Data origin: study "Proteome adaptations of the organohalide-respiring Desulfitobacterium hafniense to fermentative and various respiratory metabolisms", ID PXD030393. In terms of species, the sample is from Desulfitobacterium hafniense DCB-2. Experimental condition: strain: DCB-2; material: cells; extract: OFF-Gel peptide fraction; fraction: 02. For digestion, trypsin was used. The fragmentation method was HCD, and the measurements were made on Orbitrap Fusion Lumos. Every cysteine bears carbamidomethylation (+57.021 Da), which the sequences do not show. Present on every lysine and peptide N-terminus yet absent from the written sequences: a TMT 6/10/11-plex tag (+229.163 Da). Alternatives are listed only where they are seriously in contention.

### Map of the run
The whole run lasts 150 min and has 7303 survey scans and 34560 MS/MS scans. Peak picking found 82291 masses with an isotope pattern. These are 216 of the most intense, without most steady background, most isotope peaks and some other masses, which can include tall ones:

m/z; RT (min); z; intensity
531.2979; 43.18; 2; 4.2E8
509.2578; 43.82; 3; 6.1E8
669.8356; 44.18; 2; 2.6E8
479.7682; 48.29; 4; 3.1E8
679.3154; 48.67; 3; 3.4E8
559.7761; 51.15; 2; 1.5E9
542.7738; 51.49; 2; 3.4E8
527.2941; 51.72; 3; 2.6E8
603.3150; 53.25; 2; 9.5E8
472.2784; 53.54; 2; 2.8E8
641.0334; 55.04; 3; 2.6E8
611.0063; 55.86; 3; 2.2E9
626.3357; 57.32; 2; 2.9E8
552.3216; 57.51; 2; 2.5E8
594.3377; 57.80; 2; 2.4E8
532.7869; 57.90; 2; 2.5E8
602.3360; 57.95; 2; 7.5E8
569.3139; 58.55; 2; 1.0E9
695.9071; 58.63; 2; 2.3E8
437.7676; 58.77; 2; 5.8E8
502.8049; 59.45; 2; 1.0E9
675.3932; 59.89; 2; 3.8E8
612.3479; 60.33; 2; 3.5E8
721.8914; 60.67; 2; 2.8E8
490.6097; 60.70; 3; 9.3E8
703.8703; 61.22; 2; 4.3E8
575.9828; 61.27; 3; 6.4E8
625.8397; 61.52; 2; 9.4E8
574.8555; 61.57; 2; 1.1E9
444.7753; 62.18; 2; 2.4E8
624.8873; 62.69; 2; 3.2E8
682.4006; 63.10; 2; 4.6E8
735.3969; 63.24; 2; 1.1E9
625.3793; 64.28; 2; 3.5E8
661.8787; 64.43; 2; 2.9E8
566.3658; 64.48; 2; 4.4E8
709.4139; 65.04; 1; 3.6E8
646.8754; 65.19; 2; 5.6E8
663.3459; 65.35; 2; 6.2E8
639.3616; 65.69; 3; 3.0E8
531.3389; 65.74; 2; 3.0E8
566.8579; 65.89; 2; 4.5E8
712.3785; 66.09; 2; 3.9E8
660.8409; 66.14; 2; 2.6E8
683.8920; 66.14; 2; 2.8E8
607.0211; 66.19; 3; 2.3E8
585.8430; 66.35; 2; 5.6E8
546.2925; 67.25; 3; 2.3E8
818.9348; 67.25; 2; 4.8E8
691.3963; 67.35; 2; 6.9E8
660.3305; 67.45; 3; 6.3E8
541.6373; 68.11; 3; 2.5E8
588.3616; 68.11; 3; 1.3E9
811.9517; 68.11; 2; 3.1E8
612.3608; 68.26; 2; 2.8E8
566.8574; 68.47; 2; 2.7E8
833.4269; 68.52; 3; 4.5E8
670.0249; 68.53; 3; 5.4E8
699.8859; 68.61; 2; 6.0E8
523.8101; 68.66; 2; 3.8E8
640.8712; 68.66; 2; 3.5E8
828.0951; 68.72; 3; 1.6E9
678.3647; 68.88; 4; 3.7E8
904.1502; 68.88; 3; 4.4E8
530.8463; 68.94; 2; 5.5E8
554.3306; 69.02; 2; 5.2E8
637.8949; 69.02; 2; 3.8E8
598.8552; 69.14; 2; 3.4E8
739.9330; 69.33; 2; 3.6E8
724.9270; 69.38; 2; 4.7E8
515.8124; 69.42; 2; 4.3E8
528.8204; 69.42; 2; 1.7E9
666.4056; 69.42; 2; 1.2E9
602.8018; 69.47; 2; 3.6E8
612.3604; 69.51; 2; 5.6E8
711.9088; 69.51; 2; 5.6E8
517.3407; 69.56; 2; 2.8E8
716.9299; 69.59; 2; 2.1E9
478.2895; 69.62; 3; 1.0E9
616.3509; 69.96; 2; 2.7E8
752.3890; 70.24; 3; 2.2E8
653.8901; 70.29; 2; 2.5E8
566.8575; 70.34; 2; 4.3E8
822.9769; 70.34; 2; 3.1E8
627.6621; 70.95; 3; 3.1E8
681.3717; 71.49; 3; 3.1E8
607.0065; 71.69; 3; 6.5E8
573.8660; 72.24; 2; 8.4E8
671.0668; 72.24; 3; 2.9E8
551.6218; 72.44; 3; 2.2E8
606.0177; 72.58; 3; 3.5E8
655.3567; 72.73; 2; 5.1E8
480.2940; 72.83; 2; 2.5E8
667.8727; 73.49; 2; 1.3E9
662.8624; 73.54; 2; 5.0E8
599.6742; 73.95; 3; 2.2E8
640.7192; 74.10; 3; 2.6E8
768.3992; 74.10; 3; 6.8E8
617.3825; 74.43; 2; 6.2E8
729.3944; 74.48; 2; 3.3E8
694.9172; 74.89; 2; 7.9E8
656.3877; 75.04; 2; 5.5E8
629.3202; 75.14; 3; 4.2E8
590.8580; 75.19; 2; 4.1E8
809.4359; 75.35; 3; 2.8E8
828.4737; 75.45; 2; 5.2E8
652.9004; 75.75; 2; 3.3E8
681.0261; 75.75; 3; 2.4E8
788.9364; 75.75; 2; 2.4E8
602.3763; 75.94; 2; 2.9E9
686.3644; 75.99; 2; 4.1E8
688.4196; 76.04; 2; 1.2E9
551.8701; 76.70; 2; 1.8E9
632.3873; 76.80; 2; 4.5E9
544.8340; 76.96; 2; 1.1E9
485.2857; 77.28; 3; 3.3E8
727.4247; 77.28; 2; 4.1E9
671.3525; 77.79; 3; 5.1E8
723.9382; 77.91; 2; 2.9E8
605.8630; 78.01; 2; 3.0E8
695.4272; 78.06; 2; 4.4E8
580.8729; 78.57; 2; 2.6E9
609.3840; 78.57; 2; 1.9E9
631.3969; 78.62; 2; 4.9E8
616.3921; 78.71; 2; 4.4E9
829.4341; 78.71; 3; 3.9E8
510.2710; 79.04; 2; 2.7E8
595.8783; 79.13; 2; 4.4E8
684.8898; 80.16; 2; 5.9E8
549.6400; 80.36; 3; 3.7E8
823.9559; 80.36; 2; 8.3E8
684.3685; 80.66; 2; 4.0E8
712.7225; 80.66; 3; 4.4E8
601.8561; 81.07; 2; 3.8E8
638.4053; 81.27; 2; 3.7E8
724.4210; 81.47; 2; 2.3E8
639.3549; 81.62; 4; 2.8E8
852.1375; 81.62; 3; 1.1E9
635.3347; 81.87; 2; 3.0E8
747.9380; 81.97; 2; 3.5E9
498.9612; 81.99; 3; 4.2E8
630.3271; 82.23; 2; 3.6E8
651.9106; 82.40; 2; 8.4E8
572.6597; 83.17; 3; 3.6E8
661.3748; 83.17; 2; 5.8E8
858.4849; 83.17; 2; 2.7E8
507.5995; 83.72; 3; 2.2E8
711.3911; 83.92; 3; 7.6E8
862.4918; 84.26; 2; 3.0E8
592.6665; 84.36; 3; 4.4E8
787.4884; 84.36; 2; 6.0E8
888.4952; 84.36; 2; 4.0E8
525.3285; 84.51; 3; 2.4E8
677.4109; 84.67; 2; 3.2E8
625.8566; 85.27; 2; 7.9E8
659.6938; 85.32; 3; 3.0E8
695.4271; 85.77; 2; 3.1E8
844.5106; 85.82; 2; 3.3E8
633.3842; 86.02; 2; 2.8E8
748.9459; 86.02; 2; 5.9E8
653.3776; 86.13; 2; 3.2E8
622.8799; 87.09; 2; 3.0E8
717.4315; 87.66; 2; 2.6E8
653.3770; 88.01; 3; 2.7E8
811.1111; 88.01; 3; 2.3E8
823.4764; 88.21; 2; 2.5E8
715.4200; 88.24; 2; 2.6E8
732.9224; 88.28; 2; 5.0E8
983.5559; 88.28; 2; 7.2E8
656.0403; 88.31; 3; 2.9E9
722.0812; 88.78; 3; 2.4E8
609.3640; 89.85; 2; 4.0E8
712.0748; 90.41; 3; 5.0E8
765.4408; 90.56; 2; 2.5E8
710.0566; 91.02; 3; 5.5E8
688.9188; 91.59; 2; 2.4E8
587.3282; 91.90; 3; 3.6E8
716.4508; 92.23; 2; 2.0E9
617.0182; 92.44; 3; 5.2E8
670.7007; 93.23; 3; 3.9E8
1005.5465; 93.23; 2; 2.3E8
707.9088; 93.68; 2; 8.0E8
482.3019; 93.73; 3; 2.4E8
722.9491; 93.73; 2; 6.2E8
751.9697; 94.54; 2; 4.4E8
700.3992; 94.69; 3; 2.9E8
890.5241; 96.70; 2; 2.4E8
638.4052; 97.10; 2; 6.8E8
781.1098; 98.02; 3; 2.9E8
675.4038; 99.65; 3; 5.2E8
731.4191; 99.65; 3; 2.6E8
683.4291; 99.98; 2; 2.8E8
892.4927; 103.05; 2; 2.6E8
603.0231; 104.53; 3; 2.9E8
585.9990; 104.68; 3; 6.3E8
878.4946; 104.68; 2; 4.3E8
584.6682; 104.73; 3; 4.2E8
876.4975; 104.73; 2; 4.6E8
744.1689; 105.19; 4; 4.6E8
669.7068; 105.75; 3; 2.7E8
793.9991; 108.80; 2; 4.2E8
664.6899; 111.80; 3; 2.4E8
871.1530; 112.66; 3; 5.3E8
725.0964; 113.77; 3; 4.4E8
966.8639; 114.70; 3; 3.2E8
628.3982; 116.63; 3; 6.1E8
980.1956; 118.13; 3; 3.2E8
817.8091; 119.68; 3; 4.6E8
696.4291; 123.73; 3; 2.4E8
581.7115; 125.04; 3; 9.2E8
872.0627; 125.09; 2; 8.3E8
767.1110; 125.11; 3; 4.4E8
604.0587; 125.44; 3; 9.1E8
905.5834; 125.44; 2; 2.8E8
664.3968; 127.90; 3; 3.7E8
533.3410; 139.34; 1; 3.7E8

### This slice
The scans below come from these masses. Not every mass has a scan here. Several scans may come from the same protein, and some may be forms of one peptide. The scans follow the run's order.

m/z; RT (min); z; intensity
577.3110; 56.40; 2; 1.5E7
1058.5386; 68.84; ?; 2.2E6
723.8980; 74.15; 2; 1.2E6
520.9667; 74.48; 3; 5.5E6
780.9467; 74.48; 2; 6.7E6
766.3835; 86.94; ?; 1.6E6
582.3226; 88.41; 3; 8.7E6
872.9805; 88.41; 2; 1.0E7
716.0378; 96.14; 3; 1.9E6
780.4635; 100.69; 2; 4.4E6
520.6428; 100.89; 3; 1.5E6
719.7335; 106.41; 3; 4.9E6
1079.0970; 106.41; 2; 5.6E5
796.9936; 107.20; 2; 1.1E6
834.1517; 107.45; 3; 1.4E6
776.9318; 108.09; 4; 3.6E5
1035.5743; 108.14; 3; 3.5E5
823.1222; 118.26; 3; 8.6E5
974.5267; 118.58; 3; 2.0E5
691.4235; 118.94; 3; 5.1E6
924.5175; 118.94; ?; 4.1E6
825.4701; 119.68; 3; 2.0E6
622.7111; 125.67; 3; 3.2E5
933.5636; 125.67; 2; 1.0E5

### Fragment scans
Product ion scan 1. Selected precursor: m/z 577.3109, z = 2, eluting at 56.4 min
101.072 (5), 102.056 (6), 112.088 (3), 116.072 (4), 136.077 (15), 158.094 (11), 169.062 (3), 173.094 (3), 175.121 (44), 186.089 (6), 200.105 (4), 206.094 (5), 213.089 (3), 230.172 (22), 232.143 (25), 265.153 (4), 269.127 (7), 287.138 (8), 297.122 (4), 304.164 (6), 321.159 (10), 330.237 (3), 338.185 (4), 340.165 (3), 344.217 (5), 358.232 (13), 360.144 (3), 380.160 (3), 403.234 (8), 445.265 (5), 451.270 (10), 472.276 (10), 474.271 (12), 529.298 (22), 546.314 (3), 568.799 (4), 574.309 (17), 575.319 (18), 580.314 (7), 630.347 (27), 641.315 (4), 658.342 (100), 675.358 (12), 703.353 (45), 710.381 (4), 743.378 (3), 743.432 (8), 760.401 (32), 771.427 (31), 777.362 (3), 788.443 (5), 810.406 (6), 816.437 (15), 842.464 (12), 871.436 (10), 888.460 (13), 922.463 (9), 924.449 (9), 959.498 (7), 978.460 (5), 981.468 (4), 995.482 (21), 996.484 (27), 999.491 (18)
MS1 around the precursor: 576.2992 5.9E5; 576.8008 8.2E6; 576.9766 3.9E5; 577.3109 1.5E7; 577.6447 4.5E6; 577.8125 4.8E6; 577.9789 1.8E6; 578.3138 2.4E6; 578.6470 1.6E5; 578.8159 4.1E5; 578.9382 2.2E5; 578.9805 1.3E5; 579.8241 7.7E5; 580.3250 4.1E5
Interpretation: NTEEIYR (firm, 99%)
Identified fragments: 102.056 = imm E, 112.088 = imm R-NH3, 136.077 = imm Y, 158.094 = y_1-NH3, 175.121 = y_1, 230.172 = tag ion, 321.159 = y_2-NH3, 338.185 = y_2, 344.217 = b_1, 360.144 = internal-TEE, 445.265 = b_2, 451.270 = y_3, 546.314 = a_3, 568.799 = parent-NH3++, 574.309 = b_3, 580.314 = y_4, 675.358 = a_4, 703.353 = b_4, 788.443 = a_5, 810.406 = y_6, 816.437 = b_5

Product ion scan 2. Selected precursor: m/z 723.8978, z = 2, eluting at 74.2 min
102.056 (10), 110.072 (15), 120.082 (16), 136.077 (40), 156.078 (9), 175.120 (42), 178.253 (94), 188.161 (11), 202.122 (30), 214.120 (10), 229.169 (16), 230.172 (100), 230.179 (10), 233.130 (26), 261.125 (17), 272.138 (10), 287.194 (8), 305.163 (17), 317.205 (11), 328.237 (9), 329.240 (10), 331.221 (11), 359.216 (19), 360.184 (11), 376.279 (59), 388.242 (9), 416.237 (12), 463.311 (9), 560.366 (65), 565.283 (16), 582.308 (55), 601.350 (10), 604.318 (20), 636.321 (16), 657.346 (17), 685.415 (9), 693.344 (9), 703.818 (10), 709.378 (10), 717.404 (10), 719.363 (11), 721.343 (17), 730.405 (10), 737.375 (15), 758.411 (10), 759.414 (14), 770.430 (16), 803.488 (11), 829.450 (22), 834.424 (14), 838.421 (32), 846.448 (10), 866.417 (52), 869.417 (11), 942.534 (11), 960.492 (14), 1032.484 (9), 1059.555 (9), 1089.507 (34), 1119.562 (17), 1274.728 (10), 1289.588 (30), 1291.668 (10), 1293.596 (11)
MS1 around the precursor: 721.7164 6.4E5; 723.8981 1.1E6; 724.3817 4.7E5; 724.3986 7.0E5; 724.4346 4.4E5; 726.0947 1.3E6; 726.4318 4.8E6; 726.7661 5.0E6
Interpretation: SASELENVVNR (good, 90%)
Identified fragments: 102.056 = imm E, 175.120 = y_1, 230.172 = tag ion, 272.138 = y_2-NH3, 317.205 = b_1, 388.242 = b_2, 601.350 = y_5, 604.318 = b_4, 717.404 = b_5, 846.448 = b_6, 960.492 = b_7, 1059.555 = b_8

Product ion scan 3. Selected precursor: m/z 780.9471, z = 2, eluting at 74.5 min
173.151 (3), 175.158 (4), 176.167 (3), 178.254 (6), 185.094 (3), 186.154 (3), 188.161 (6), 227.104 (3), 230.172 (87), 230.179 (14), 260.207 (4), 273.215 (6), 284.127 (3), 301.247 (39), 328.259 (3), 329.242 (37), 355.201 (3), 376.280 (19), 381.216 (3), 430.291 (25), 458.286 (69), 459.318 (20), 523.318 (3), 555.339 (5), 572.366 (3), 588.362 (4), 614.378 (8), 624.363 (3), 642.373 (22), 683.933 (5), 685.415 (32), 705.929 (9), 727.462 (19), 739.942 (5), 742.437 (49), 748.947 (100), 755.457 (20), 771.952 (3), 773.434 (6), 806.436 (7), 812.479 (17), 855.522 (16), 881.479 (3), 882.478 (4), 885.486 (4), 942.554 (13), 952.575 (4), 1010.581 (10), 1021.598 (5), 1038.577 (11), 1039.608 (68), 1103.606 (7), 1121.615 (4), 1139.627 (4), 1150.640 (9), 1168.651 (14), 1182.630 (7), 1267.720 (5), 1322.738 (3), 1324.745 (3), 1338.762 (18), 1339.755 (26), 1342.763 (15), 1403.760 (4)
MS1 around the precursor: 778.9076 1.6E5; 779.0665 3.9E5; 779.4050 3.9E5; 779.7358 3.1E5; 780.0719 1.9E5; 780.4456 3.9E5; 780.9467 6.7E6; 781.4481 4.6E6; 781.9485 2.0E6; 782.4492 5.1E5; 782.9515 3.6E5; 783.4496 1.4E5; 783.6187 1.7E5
Interpretation: VEPSLGPEM[+15.9949]K (firm, 99%)
Identified fragments: 230.172 = tag ion, 284.127 = internal-GPE, 301.247 = a_1, 329.242 = b_1, 355.201 = internal-PSLG, 376.280 = y_1, 430.291 = a_2, 458.286 = b_2, 459.318 = y_2-CH4SO, 523.318 = y_2, 555.339 = b_3, 588.362 = y_3-CH4SO, 614.378 = a_4, 624.363 = b_4-H2O, 642.373 = b_4, 685.415 = y_4-CH4SO, 727.462 = a_5, 742.437 = y_5-CH4SO, 748.947 = parent-CH4SO++, 755.457 = b_5, 806.436 = y_5, 812.479 = b_6, 855.522 = y_6-CH4SO, 942.554 = y_7-CH4SO, 1010.581 = a_8, 1038.577 = b_8, 1039.608 = y_8-CH4SO, 1103.606 = y_8, 1121.615 = b_9-CH4SO, 1168.651 = y_9-CH4SO

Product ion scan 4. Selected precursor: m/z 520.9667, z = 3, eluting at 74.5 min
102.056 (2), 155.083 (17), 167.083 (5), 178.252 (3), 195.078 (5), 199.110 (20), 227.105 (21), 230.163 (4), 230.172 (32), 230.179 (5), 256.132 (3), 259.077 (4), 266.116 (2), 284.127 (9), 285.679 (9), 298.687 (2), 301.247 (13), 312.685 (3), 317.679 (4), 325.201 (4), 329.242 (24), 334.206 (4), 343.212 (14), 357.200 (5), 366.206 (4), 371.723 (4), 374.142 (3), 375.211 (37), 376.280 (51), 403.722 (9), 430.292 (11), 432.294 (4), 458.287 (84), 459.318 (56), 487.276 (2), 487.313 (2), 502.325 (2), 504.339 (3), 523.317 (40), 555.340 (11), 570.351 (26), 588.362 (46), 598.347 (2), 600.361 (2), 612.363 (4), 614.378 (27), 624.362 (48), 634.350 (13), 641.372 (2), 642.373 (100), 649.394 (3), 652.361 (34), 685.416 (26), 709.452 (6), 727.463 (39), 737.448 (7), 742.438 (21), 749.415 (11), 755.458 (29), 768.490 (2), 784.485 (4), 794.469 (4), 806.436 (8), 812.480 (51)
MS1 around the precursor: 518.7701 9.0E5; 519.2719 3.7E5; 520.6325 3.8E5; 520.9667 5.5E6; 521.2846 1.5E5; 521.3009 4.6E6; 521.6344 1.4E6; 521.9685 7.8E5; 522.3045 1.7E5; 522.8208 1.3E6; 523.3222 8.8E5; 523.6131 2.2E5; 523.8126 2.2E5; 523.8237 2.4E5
Same neutral mass as scan 3, at another charge and at about the same time. Shared peaks include that scan's b_2, b_3, b_4, b_5, b_6, y_1, y_2 and y_5.
Interpretation: VEPSLGPEM[+15.9949]K (firm, 99%)
Identified fragments: 102.056 = imm E, 155.083 = internal-GP, 199.110 = internal-EP-CO, 227.105 = internal-EP, 230.172 = tag ion, 266.116 = internal-GPE-H2O, 284.127 = internal-GPE, 301.247 = a_1, 317.679 = y_3-H2O++, 329.242 = b_1, 343.212 = y_4-CH4SO++, 366.206 = y_4-H2O++, 371.723 = y_5-CH4SO++, 374.142 = internal-PEM[+15.9949], 375.211 = y_4++, 376.280 = y_1, 403.722 = y_5++, 430.292 = a_2, 458.287 = b_2, 459.318 = y_2-CH4SO, 523.317 = y_2, 555.340 = b_3, 588.362 = y_3-CH4SO, 614.378 = a_4, 624.362 = b_4-H2O, 634.350 = y_3-H2O, 642.373 = b_4, 652.361 = y_3, 685.416 = y_4-CH4SO, 727.463 = a_5, 737.448 = b_5-H2O, 742.438 = y_5-CH4SO, 749.415 = y_4, 755.458 = b_5, 784.485 = a_6, 794.469 = b_6-H2O, 806.436 = y_5, 812.480 = b_6

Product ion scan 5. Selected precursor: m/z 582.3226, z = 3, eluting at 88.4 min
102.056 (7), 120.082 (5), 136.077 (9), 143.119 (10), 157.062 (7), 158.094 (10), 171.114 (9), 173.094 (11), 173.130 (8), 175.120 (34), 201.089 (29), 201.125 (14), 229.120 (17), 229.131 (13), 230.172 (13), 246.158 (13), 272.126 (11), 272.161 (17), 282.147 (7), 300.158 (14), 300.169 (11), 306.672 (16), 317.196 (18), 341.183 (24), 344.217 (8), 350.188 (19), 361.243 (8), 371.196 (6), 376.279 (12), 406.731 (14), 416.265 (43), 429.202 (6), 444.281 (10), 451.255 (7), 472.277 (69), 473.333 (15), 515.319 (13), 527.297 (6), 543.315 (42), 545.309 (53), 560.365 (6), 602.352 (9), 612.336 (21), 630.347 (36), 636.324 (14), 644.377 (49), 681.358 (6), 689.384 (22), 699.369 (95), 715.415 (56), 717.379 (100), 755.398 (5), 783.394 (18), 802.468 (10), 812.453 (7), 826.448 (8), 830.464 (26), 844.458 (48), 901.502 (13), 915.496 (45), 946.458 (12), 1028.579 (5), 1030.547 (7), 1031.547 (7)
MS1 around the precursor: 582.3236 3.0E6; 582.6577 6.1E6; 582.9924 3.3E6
Interpretation: GGQASSLAEAVEVAAR (firm, 99%)
Identified fragments: 102.056 = imm E, 143.119 = internal-AV-CO, 158.094 = y_1-NH3, 171.114 = internal-AV, 173.094 = internal-AE-CO, 173.130 = internal-SL-CO, 175.120 = y_1, 201.089 = internal-AE, 201.125 = internal-SL, 229.120 = internal-VE, 229.131 = y_2-NH3, 230.172 = tag ion, 246.158 = y_2, 272.126 = internal-AEA, 272.161 = internal-SLA, 282.147 = internal-EAV-H2O, 300.158 = internal-EAV, 300.169 = y_3-NH3, 317.196 = y_3, 344.217 = b_2, 371.196 = internal-AEAV, 416.265 = y_4, 429.202 = internal-EAVE, 444.281 = a_3, 472.277 = b_3, 515.319 = a_4, 527.297 = y_5-H2O, 543.315 = b_4, 545.309 = y_5, 602.352 = a_5, 612.336 = b_5-H2O, 630.347 = b_5, 644.377 = y_6, 689.384 = a_6, 699.369 = b_6-H2O, 715.415 = y_7, 717.379 = b_6, 802.468 = a_7, 812.453 = b_7-H2O, 826.448 = y_8-H2O, 830.464 = b_7, 844.458 = y_8, 901.502 = b_8, 915.496 = y_9, 1028.579 = y_10, 1030.547 = b_9, 1031.547 = b_9 isotope

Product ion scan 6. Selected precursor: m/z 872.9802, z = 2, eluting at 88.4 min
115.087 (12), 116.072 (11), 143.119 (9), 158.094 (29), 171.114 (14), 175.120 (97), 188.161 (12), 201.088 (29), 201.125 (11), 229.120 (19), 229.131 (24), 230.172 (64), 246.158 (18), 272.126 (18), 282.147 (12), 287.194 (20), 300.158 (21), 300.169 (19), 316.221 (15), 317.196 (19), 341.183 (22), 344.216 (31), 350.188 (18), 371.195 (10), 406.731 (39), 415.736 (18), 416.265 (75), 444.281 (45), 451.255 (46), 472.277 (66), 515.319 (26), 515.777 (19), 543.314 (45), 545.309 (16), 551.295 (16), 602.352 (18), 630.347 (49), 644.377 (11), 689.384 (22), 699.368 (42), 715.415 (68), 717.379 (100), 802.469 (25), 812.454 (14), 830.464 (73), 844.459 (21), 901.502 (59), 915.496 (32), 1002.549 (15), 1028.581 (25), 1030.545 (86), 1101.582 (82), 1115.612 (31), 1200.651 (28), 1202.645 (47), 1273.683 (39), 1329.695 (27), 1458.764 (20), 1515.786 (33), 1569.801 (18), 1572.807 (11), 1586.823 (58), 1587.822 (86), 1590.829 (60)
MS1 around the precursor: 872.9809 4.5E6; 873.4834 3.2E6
Same neutral mass as scan 5, at another charge and at about the same time. The peaks in common include that scan's y_3, y_4, y_5, y_6, y_7, y_8, y_9 and y_10.
Interpretation: GGQASSLAEAVEVAAR (firm, 99%)
Identified fragments: 143.119 = internal-AV-CO, 158.094 = y_1-NH3, 171.114 = internal-AV, 175.120 = y_1, 201.088 = internal-AE, 201.125 = internal-SL, 229.120 = internal-VE, 229.131 = y_2-NH3, 230.172 = tag ion, 246.158 = y_2, 272.126 = internal-AEA, 282.147 = internal-EAV-H2O, 287.194 = b_1, 300.158 = internal-EAV, 300.169 = y_3-NH3, 316.221 = a_2, 317.196 = y_3, 344.216 = b_2, 371.195 = internal-AEAV, 416.265 = y_4, 444.281 = a_3, 472.277 = b_3, 515.319 = a_4, 543.314 = b_4, 545.309 = y_5, 602.352 = a_5, 630.347 = b_5, 644.377 = y_6, 689.384 = a_6, 699.368 = b_6-H2O, 715.415 = y_7, 717.379 = b_6, 802.469 = a_7, 812.454 = b_7-H2O, 830.464 = b_7, 844.459 = y_8, 901.502 = b_8, 915.496 = y_9, 1002.549 = a_9, 1028.581 = y_10, 1030.545 = b_9, 1101.582 = b_10, 1115.612 = y_11, 1200.651 = b_11, 1202.645 = y_12, 1273.683 = y_13, 1329.695 = b_12, 1458.764 = y_15

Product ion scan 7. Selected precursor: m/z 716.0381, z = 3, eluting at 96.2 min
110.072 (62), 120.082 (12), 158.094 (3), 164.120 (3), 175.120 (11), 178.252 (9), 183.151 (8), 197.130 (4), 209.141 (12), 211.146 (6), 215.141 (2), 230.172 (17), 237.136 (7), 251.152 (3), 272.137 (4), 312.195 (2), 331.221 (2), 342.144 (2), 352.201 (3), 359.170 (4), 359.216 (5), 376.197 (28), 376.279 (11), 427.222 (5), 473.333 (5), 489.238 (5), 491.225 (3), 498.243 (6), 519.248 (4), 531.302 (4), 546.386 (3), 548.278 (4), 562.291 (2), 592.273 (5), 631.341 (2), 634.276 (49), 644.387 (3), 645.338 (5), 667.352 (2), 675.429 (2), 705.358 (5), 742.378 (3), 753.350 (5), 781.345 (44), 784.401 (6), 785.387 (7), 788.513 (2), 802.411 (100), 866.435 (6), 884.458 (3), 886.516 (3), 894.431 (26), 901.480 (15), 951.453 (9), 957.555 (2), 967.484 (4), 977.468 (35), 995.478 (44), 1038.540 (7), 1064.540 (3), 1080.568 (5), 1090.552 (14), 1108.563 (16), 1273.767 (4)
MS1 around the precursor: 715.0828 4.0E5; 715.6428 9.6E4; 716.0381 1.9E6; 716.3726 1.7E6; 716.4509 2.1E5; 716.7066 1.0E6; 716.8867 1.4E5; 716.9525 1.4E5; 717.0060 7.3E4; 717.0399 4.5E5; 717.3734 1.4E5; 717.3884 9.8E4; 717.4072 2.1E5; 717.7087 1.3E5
Interpretation: ECDFITIHVPLTDSNR (firm, 99%)
Identified fragments: 110.072 = imm H, 120.082 = imm F, 158.094 = y_1-NH3, 175.120 = y_1, 183.151 = internal-PL-CO, 197.130 = internal-VP, 209.141 = internal-HV-CO, 211.146 = internal-PL, 215.141 = internal-IT, 230.172 = tag ion, 237.136 = internal-HV, 251.152 = internal-IH, 272.137 = y_2-NH3, 312.195 = internal-PLT, 331.221 = a_1, 352.201 = internal-TIH, 359.170 = y_3-NH3, 359.216 = b_1, 376.197 = y_3, 427.222 = internal-PLTD, 491.225 = y_4, 519.248 = b_2, 592.273 = y_5, 634.276 = b_3, 705.358 = y_6, 753.350 = a_4, 781.345 = b_4, 784.401 = y_7-H2O, 785.387 = y_7-NH3, 802.411 = y_7, 866.435 = a_5, 884.458 = y_8-NH3, 894.431 = b_5, 901.480 = y_8, 967.484 = a_6, 977.468 = b_6-H2O, 995.478 = b_6, 1038.540 = y_9, 1080.568 = a_7, 1090.552 = b_7-H2O, 1108.563 = b_7

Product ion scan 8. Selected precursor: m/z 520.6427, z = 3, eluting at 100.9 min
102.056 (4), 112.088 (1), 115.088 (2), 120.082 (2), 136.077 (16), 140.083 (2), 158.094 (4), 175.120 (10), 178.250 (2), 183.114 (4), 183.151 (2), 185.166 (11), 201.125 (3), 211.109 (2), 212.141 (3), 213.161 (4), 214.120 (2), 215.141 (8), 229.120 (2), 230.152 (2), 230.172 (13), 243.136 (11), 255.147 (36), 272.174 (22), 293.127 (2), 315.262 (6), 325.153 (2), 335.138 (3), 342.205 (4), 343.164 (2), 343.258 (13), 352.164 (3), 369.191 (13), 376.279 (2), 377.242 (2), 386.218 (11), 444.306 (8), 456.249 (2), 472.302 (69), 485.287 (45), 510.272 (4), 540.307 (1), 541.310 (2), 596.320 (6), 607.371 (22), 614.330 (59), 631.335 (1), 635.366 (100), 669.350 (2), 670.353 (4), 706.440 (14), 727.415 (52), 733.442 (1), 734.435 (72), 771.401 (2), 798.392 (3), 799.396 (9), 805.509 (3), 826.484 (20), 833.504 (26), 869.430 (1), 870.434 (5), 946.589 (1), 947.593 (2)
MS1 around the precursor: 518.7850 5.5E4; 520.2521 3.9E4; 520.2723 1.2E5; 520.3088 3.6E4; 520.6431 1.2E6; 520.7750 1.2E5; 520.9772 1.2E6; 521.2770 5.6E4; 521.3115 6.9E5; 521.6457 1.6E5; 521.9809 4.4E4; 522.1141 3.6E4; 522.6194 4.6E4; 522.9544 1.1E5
Interpretation: LEYVVIEVNPR (firm, 99%)
Identified fragments: 102.056 = imm E, 112.088 = imm R-NH3, 136.077 = imm Y, 158.094 = y_1-NH3, 175.120 = y_1, 185.166 = internal-VI-CO, 201.125 = internal-EV-CO, 211.109 = internal-EV-H2O, 213.161 = internal-VI, 214.120 = internal-VN, 215.141 = internal-IE-CO, 229.120 = internal-EV, 230.172 = tag ion, 243.136 = internal-IE, 255.147 = y_2-NH3, 272.174 = y_2, 315.262 = a_1, 325.153 = internal-EVN-H2O, 342.205 = internal-VIE, 343.164 = internal-EVN, 343.258 = b_1, 369.191 = y_3-NH3, 386.218 = y_3, 444.306 = a_2, 456.249 = internal-IEVN, 472.302 = b_2, 485.287 = y_4, 596.320 = y_5-H2O, 607.371 = a_3, 614.330 = y_5, 635.366 = b_3, 706.440 = a_4, 727.415 = y_6, 734.435 = b_4, 805.509 = a_5, 826.484 = y_7, 833.504 = b_5, 946.589 = b_6

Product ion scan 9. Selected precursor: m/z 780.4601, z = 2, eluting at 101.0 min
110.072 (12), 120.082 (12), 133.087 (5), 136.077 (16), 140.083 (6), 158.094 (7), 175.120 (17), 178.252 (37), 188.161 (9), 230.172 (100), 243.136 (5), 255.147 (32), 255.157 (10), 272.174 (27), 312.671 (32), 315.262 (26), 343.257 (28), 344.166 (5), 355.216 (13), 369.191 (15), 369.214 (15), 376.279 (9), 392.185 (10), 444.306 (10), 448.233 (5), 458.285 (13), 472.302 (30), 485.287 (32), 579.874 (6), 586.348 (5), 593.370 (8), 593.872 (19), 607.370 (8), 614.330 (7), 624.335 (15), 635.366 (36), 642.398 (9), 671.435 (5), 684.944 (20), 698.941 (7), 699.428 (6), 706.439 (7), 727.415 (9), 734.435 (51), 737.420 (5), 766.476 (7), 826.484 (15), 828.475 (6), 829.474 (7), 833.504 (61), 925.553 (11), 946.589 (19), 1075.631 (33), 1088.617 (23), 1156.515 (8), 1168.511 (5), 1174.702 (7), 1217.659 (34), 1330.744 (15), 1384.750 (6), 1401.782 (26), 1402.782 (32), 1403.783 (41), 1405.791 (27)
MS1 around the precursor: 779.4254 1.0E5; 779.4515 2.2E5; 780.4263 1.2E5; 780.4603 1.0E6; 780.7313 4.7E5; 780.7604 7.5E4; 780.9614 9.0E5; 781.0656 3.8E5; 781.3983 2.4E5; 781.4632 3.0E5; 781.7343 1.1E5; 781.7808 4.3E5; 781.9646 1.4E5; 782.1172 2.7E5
Same neutral mass as scan 8, in a different charge state and at about the same time. Recurring here: that scan's b_5, b_6, y_1, y_2, y_4, y_5, y_6 and y_7.
Interpretation: LEYVVIEVNPR (firm, 99%)
Identified fragments: 136.077 = imm Y, 158.094 = y_1-NH3, 175.120 = y_1, 230.172 = tag ion, 243.136 = internal-IE, 255.147 = y_2-NH3, 272.174 = y_2, 315.262 = a_1, 343.257 = b_1, 369.191 = y_3-NH3, 392.185 = internal-EYV, 444.306 = a_2, 472.302 = b_2, 485.287 = y_4, 607.370 = a_3, 614.330 = y_5, 635.366 = b_3, 706.439 = a_4, 727.415 = y_6, 734.435 = b_4, 826.484 = y_7, 833.504 = b_5, 925.553 = y_8, 946.589 = b_6, 1075.631 = b_7, 1088.617 = y_9, 1174.702 = b_8, 1217.659 = y_10

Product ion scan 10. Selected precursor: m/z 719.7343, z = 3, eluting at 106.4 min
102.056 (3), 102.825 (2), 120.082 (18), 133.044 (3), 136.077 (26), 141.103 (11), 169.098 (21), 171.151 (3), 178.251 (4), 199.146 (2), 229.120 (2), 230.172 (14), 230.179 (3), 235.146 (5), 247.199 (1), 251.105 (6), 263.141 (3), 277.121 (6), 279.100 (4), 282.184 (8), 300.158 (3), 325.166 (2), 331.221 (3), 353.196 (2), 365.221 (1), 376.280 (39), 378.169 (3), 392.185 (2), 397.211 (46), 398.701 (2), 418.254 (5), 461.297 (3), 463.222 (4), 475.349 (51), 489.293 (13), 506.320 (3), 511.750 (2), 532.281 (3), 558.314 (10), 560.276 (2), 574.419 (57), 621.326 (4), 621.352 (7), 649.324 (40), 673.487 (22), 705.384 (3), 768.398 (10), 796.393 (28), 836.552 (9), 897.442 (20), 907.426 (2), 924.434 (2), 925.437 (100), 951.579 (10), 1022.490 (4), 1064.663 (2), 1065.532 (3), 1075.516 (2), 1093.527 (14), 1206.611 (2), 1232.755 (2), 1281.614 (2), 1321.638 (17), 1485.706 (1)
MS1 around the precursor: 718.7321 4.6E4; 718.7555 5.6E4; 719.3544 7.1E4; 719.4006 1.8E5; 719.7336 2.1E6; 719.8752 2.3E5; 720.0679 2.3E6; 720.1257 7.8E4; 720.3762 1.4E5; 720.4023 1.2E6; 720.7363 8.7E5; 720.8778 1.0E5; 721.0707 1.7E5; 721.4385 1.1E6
Interpretation: TSACFEPALDYVVVK (firm, 99%)
Identified fragments: 102.056 = imm E, 120.082 = imm F, 133.044 = imm C(cam), 136.077 = imm Y, 141.103 = internal-PA-CO, 169.098 = internal-PA, 171.151 = internal-VV-CO, 199.146 = internal-VV, 229.120 = internal-LD, 230.172 = tag ion, 235.146 = internal-YV-CO, 251.105 = internal-DY-CO, 263.141 = internal-YV, 277.121 = internal-FE, 279.100 = internal-DY, 282.184 = internal-PAL, 300.158 = internal-ALD, 331.221 = b_1, 376.280 = y_1, 378.169 = internal-DYV, 392.185 = internal-LDY, 397.211 = internal-PALD, 418.254 = b_2, 461.297 = a_3, 463.222 = internal-ALDY, 475.349 = y_2, 489.293 = b_3, 560.276 = internal-PALDY, 574.419 = y_3, 621.326 = a_4, 649.324 = b_4, 673.487 = y_4, 768.398 = a_5, 796.393 = b_5, 836.552 = y_5, 897.442 = a_6, 907.426 = b_6-H2O, 925.437 = b_6, 951.579 = y_6, 1022.490 = b_7, 1064.663 = y_7, 1065.532 = a_8, 1075.516 = b_8-H2O, 1093.527 = b_8, 1206.611 = b_9, 1232.755 = y_9, 1321.638 = b_10

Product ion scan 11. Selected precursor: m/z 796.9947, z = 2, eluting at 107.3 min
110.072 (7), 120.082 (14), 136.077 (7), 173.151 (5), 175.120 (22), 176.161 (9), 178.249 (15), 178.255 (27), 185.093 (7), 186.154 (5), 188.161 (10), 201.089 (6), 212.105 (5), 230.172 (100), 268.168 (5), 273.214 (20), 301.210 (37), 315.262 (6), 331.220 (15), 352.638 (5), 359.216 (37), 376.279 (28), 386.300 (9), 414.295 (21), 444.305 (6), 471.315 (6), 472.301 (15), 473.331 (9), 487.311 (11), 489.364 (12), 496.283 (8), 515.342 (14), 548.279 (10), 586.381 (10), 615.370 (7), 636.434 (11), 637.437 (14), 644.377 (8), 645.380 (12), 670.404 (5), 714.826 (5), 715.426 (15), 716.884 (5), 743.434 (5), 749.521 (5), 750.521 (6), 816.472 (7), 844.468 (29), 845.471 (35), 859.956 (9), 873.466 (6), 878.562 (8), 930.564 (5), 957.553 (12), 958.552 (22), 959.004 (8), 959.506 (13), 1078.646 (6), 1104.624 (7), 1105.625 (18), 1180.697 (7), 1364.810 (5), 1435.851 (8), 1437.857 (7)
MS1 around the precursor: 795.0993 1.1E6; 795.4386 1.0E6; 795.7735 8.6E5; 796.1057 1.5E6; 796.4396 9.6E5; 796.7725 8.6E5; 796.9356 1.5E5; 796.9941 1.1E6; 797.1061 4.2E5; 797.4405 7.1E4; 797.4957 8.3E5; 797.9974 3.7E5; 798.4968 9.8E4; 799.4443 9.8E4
Interpretation: ALTAEEIFLK (firm, 99%)
Identified fragments: 120.082 = imm F, 230.172 = tag ion, 273.214 = a_1, 301.210 = b_1, 376.279 = y_1, 386.300 = a_2, 414.295 = b_2, 489.364 = y_2, 515.342 = b_3, 586.381 = b_4, 636.434 = y_3, 715.426 = b_5, 749.521 = y_4, 816.472 = a_6, 844.468 = b_6, 878.562 = y_5, 957.553 = b_7, 1078.646 = y_7, 1104.624 = b_8

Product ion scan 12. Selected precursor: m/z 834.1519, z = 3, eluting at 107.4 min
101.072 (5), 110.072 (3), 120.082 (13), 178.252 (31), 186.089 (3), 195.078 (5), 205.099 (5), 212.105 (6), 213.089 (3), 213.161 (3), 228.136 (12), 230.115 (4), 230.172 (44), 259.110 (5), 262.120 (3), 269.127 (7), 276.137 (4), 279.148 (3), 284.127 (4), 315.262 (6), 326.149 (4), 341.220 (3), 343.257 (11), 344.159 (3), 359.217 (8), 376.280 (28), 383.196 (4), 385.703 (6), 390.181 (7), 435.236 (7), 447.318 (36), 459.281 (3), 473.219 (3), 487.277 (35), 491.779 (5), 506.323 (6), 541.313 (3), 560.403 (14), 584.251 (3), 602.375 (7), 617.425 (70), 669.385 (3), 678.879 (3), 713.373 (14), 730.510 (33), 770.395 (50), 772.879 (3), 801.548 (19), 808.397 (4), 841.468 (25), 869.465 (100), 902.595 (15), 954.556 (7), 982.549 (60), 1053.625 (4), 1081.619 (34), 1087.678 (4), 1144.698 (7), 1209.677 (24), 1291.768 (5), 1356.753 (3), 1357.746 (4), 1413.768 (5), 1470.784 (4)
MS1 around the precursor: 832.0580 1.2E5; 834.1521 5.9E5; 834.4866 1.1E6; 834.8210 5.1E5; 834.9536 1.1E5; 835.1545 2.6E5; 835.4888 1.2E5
Interpretation: EQPEGVIVQFGGQTAIGLAK (firm, 99%)
Identified fragments: 101.072 = imm Q, 120.082 = imm F, 186.089 = internal-GQ, 205.099 = internal-FG, 212.105 = internal-QT-H2O, 213.161 = internal-VI, 228.136 = internal-VQ, 230.115 = internal-QT, 230.172 = tag ion, 262.120 = internal-FGG, 276.137 = internal-QF, 284.127 = internal-PEG, 341.220 = internal-IVQ, 344.159 = internal-GGQT, 359.217 = b_1, 376.280 = y_1, 383.196 = internal-PEGV, 390.181 = internal-QFGG, 447.318 = y_2, 459.281 = a_2, 487.277 = b_2, 560.403 = y_3, 617.425 = y_4, 713.373 = b_4, 730.510 = y_5, 770.395 = b_5, 801.548 = y_6, 841.468 = a_6, 869.465 = b_6, 902.595 = y_7, 954.556 = a_7, 982.549 = b_7, 1053.625 = a_8, 1081.619 = b_8, 1087.678 = y_9, 1144.698 = y_10, 1209.677 = b_9, 1291.768 = y_11, 1356.753 = b_10, 1357.746 = b_10 isotope, 1413.768 = b_11, 1470.784 = b_12

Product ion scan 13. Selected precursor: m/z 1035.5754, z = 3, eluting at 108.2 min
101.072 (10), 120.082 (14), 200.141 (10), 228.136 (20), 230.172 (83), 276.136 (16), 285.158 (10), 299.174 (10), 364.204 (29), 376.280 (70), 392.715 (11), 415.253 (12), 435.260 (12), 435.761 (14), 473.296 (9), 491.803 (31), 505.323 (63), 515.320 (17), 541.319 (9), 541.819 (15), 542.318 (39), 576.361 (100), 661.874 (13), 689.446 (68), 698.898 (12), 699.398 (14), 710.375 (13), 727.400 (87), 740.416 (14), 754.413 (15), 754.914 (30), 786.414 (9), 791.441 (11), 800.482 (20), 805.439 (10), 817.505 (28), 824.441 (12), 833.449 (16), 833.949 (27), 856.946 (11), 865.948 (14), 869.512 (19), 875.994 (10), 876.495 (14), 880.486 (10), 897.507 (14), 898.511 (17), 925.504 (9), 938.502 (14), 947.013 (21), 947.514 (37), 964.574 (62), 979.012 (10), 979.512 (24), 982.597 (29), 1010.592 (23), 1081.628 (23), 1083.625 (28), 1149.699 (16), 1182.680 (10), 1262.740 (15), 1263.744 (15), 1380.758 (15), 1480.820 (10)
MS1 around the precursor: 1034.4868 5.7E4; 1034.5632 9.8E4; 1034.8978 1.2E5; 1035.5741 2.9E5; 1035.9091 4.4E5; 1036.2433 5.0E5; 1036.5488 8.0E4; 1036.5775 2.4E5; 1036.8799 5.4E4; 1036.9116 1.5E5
Interpretation: ERPDGIIATM[+15.9949]GGQTGLNLAFQLAEK (firm, 98%)
Identified fragments: 101.072 = imm Q, 120.082 = imm F, 200.141 = internal-LN-CO, 228.136 = internal-LN, 230.172 = tag ion, 276.136 = internal-FQ, 285.158 = internal-GLN, 299.174 = internal-NLA, 364.204 = b_4++, 376.280 = y_1, 392.715 = b_5++, 505.323 = y_2, 515.320 = b_2, 541.319 = b_8++, 576.361 = y_3, 689.446 = y_4, 710.375 = b_4-NH3, 727.400 = b_4, 786.414 = b_13++, 800.482 = y_5-NH3, 817.505 = y_5, 869.512 = a_6, 880.486 = b_6-NH3, 897.507 = b_6, 964.574 = y_6, 979.012 = b_17++, 982.597 = a_7, 1010.592 = b_7, 1081.628 = b_8, 1182.680 = b_9, 1262.740 = y_9, 1263.744 = y_9 isotope

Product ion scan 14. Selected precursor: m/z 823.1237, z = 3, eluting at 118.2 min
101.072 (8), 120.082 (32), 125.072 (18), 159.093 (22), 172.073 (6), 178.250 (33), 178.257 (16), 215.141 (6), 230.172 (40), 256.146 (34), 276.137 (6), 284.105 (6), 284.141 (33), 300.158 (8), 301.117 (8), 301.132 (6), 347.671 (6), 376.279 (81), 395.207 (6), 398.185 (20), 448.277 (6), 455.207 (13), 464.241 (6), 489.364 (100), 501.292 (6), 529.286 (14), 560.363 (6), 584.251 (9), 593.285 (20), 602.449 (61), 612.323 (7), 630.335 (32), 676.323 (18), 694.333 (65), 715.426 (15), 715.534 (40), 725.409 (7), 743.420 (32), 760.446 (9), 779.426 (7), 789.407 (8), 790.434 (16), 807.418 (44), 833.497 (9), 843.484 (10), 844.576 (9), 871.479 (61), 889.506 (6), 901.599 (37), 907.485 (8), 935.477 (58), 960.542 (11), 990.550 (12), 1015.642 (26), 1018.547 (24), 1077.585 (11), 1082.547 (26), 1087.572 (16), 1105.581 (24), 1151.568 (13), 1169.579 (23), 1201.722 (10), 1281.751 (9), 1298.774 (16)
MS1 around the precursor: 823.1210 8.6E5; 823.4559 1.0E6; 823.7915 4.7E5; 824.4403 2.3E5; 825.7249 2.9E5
Interpretation: M[+15.9949]SETLQFSPWNGELLLK (firm, 99%)
Identified fragments: 101.072 = imm Q, 120.082 = imm F, 159.093 = imm W, 172.073 = internal-NG, 215.141 = internal-TL, 230.172 = tag ion, 256.146 = internal-PW-CO, 276.137 = internal-QF, 284.141 = internal-PW, 300.158 = internal-GEL, 301.117 = internal-NGE, 301.132 = internal-WN, 376.279 = y_1, 398.185 = internal-PWN, 455.207 = internal-PWNG, 464.241 = b_2, 489.364 = y_2, 529.286 = b_3-CH4SO, 584.251 = internal-PWNGE, 593.285 = b_3, 602.449 = y_3, 630.335 = b_4-CH4SO, 676.323 = b_4-H2O, 694.333 = b_4, 715.534 = y_4, 743.420 = b_5-CH4SO, 779.426 = a_5, 789.407 = b_5-H2O, 807.418 = b_5, 844.576 = y_5, 871.479 = b_6-CH4SO, 901.599 = y_6, 907.485 = a_6, 935.477 = b_6, 1015.642 = y_7, 1018.547 = b_7-CH4SO, 1082.547 = b_7, 1105.581 = b_8-CH4SO, 1151.568 = b_8-H2O, 1169.579 = b_8, 1201.722 = y_8, 1281.751 = y_9-NH3, 1298.774 = y_9

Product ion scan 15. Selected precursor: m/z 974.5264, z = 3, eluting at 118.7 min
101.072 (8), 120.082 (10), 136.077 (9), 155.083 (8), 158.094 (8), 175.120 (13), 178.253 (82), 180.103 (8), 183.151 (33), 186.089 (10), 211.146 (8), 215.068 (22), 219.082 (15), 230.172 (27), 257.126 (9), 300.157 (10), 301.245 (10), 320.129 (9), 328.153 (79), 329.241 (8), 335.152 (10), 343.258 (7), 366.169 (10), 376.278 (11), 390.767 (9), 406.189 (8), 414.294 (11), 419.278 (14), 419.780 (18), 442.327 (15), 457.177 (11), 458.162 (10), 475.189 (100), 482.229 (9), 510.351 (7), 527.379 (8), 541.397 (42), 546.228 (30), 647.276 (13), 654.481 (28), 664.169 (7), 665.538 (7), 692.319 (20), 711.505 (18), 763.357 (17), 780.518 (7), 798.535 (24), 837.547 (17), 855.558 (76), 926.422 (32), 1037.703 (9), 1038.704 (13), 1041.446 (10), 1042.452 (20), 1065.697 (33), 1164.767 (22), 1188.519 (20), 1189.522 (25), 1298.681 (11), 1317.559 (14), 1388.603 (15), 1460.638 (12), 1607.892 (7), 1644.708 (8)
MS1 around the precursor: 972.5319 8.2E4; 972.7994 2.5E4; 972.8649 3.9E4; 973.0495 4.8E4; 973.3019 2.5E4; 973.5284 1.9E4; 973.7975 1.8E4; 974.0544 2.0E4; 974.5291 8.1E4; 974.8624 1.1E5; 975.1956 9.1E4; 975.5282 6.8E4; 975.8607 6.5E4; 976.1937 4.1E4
Interpretation: VLVIGSGPIVIGQAAEFDYAGTQACR (firm, 99%)
Identified fragments: 101.072 = imm Q, 120.082 = imm F, 136.077 = imm Y, 155.083 = internal-GP, 158.094 = y_1-NH3, 175.120 = y_1, 183.151 = internal-PI-CO, 186.089 = internal-GQ, 211.146 = internal-PI, 230.172 = tag ion, 257.126 = internal-GQA, 301.245 = a_1, 329.241 = b_1, 335.152 = y_2, 406.189 = y_3, 442.327 = b_2, 541.397 = b_3, 654.481 = b_4, 692.319 = y_6, 711.505 = b_5, 763.357 = y_7, 780.518 = b_6-H2O, 798.535 = b_6, 837.547 = b_7-H2O, 855.558 = b_7, 926.422 = y_8, 1037.703 = a_9, 1041.446 = y_9, 1065.697 = b_9, 1164.767 = b_10, 1188.519 = y_10, 1189.522 = y_10 isotope, 1317.559 = y_11, 1388.603 = y_12, 1644.708 = y_15

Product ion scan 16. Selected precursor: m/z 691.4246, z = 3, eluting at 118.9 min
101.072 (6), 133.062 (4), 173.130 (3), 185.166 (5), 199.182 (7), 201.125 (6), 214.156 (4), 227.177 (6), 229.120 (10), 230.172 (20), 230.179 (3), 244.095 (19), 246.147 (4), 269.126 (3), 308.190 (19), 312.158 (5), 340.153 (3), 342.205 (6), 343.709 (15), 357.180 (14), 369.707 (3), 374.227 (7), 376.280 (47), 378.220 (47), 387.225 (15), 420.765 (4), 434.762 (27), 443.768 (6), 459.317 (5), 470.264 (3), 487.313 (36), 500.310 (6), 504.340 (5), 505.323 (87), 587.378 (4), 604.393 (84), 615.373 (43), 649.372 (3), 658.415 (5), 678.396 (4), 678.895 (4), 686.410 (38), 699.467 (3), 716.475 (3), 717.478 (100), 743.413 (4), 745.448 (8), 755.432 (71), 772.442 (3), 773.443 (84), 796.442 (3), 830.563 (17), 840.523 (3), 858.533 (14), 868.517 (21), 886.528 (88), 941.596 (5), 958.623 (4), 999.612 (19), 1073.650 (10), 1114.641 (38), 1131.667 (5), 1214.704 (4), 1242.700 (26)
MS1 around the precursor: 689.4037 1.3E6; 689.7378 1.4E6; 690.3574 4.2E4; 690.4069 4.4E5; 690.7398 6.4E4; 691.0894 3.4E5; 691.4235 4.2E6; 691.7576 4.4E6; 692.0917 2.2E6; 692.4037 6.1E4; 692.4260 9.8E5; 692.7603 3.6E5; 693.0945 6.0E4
Interpretation: SGLQASLIDQILVEK (firm, 99%)
Identified fragments: 101.072 = imm Q, 173.130 = internal-SL-CO, 199.182 = internal-LI-CO, 201.125 = internal-SL, 227.177 = internal-LI, 229.120 = internal-ID, 230.172 = tag ion, 244.095 = internal-DQ, 342.205 = internal-LID, 357.180 = internal-IDQ, 374.227 = b_2, 376.280 = y_1, 459.317 = a_3, 470.264 = internal-LIDQ, 487.313 = b_3, 505.323 = y_2, 587.378 = a_4, 604.393 = y_3, 615.373 = b_4, 658.415 = a_5, 686.410 = b_5, 699.467 = y_4-H2O, 717.478 = y_4, 745.448 = a_6, 755.432 = b_6-H2O, 773.443 = b_6, 830.563 = y_5, 858.533 = a_7, 868.517 = b_7-H2O, 886.528 = b_7, 941.596 = y_6-NH3, 958.623 = y_6, 999.612 = b_8, 1073.650 = y_7, 1114.641 = b_9, 1214.704 = a_10, 1242.700 = b_10

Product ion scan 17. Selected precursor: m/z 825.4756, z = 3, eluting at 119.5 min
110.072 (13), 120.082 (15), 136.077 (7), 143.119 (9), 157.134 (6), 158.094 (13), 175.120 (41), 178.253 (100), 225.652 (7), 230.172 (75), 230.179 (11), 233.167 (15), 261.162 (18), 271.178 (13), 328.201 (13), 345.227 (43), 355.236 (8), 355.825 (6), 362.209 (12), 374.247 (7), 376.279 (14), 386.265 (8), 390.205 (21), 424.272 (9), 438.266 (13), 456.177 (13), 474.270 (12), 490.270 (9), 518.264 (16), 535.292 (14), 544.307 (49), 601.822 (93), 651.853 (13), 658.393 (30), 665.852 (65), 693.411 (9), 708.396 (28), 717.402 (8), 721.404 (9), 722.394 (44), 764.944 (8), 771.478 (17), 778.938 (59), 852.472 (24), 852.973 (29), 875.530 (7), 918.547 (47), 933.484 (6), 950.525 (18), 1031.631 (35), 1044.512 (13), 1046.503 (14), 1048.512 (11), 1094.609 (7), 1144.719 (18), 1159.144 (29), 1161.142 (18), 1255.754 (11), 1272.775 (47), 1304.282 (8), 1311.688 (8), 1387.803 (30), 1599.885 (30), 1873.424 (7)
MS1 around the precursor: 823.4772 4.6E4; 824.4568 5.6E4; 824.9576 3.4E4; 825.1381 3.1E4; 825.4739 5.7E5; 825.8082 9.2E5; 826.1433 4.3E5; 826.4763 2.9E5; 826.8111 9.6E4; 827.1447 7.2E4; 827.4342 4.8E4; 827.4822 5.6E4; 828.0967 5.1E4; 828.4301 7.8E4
Interpretation: CQKPDDQLLFILAEGLR (firm, 99%)
Identified fragments: 120.082 = imm F, 158.094 = y_1-NH3, 175.120 = y_1, 230.172 = tag ion, 233.167 = internal-LF-CO, 261.162 = internal-LF, 271.178 = y_2-NH3, 328.201 = y_3-NH3, 345.227 = y_3, 355.236 = internal-QLL, 362.209 = a_1, 374.247 = internal-LLF, 390.205 = b_1, 438.266 = b_3++, 456.177 = internal-PDDQ, 474.270 = y_4, 490.270 = a_2, 518.264 = b_2, 544.307 = b_5++, 601.822 = b_6++, 658.393 = y_6, 665.852 = b_7++, 722.394 = b_8++, 771.478 = y_7, 778.938 = b_9++, 852.472 = b_10++, 852.973 = b_10++ isotope, 875.530 = b_3, 918.547 = y_8, 1031.631 = y_9, 1144.719 = y_10, 1255.754 = y_11-NH3, 1272.775 = y_11, 1387.803 = y_12, 1599.885 = y_14

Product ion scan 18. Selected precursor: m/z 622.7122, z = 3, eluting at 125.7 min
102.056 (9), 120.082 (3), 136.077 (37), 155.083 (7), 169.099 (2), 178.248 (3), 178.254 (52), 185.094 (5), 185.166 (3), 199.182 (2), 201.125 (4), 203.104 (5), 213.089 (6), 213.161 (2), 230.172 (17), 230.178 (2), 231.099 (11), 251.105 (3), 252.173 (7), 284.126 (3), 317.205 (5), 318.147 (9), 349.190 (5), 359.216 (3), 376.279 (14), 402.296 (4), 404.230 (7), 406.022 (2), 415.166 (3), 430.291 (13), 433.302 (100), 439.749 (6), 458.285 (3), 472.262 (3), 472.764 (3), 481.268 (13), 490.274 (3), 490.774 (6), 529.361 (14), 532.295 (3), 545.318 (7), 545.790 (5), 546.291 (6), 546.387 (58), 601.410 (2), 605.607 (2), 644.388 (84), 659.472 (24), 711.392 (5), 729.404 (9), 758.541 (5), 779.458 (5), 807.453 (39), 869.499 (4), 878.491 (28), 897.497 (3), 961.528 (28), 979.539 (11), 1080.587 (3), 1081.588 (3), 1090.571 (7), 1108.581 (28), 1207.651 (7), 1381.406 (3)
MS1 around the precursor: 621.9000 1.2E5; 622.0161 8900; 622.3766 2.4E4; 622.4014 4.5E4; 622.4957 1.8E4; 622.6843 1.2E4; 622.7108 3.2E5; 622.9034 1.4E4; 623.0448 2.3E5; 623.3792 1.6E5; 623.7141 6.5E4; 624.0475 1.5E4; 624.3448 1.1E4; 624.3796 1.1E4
Interpretation: SIVDYATEVILGK (firm, 99%)
Identified fragments: 102.056 = imm E, 136.077 = imm Y, 185.166 = internal-IV-CO, 203.104 = internal-TE-CO, 213.089 = internal-TE-H2O, 213.161 = internal-IV, 230.172 = tag ion, 231.099 = internal-TE, 317.205 = b_1, 376.279 = y_1, 402.296 = a_2, 430.291 = b_2, 433.302 = y_2, 529.361 = b_3, 546.387 = y_3, 644.388 = b_4, 659.472 = y_4, 758.541 = y_5, 779.458 = a_5, 807.453 = b_5, 878.491 = b_6, 961.528 = b_7-H2O, 979.539 = b_7, 1080.587 = a_8, 1081.588 = a_8 isotope, 1090.571 = b_8-H2O, 1108.581 = b_8, 1207.651 = b_9

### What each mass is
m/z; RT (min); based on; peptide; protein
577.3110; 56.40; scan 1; NTEEIYR; D-3-phosphoglycerate dehydrogenase (B8FWT1)
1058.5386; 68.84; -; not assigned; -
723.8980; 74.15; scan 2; SASELENVVNR; carB
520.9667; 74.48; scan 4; VEPSLGPEM[+15.9949]K; carB
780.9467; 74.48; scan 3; VEPSLGPEM[+15.9949]K; carB
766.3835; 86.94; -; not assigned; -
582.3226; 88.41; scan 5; GGQASSLAEAVEVAAR; carB
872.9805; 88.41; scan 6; GGQASSLAEAVEVAAR; carB
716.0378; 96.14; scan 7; ECDFITIHVPLTDSNR; D-3-phosphoglycerate dehydrogenase (B8FWT1)
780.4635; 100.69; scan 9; LEYVVIEVNPR; carB
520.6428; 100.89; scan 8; LEYVVIEVNPR; carB
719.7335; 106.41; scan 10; TSACFEPALDYVVVK; carB
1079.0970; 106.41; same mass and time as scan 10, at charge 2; TSACFEPALDYVVVK; carB
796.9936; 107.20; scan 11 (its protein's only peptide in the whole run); ALTAEEIFLK; Transposase (Q24PT3) (rests on one peptide)
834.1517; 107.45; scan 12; EQPEGVIVQFGGQTAIGLAK; carB
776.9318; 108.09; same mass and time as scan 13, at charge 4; ERPDGIIATM[+15.9949]GGQTGLNLAFQLAEK; carB
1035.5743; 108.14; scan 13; ERPDGIIATM[+15.9949]GGQTGLNLAFQLAEK; carB
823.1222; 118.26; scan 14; M[+15.9949]SETLQFSPWNGELLLK; carB
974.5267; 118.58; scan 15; VLVIGSGPIVIGQAAEFDYAGTQACR; carB
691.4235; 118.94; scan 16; SGLQASLIDQILVEK; carB
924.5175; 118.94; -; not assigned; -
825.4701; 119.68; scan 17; CQKPDDQLLFILAEGLR; carB
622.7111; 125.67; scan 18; SIVDYATEVILGK; carB
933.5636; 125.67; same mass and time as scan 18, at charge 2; SIVDYATEVILGK; carB

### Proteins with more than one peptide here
- Scans 1 and 7: 2 peptides of D-3-phosphoglycerate dehydrogenase (Dhaf_4578, B8FWT1). These scans cover residues 185-207 of its 387 residues.
- Scans 2, 3, 4, 5, 6, 8, 9, 10, 12, 13, 14, 15, 16, 17 and 18: 12 peptides of Carbamoyl phosphate synthase large chain (carB, B8FT10). These scans cover residues 16-41, 87-111, 200-214, 298-308, 348-362, 430-446, 474-490, 631-650, 690-705, 728-738, 857-869 and 902-911 of its 1065 residues.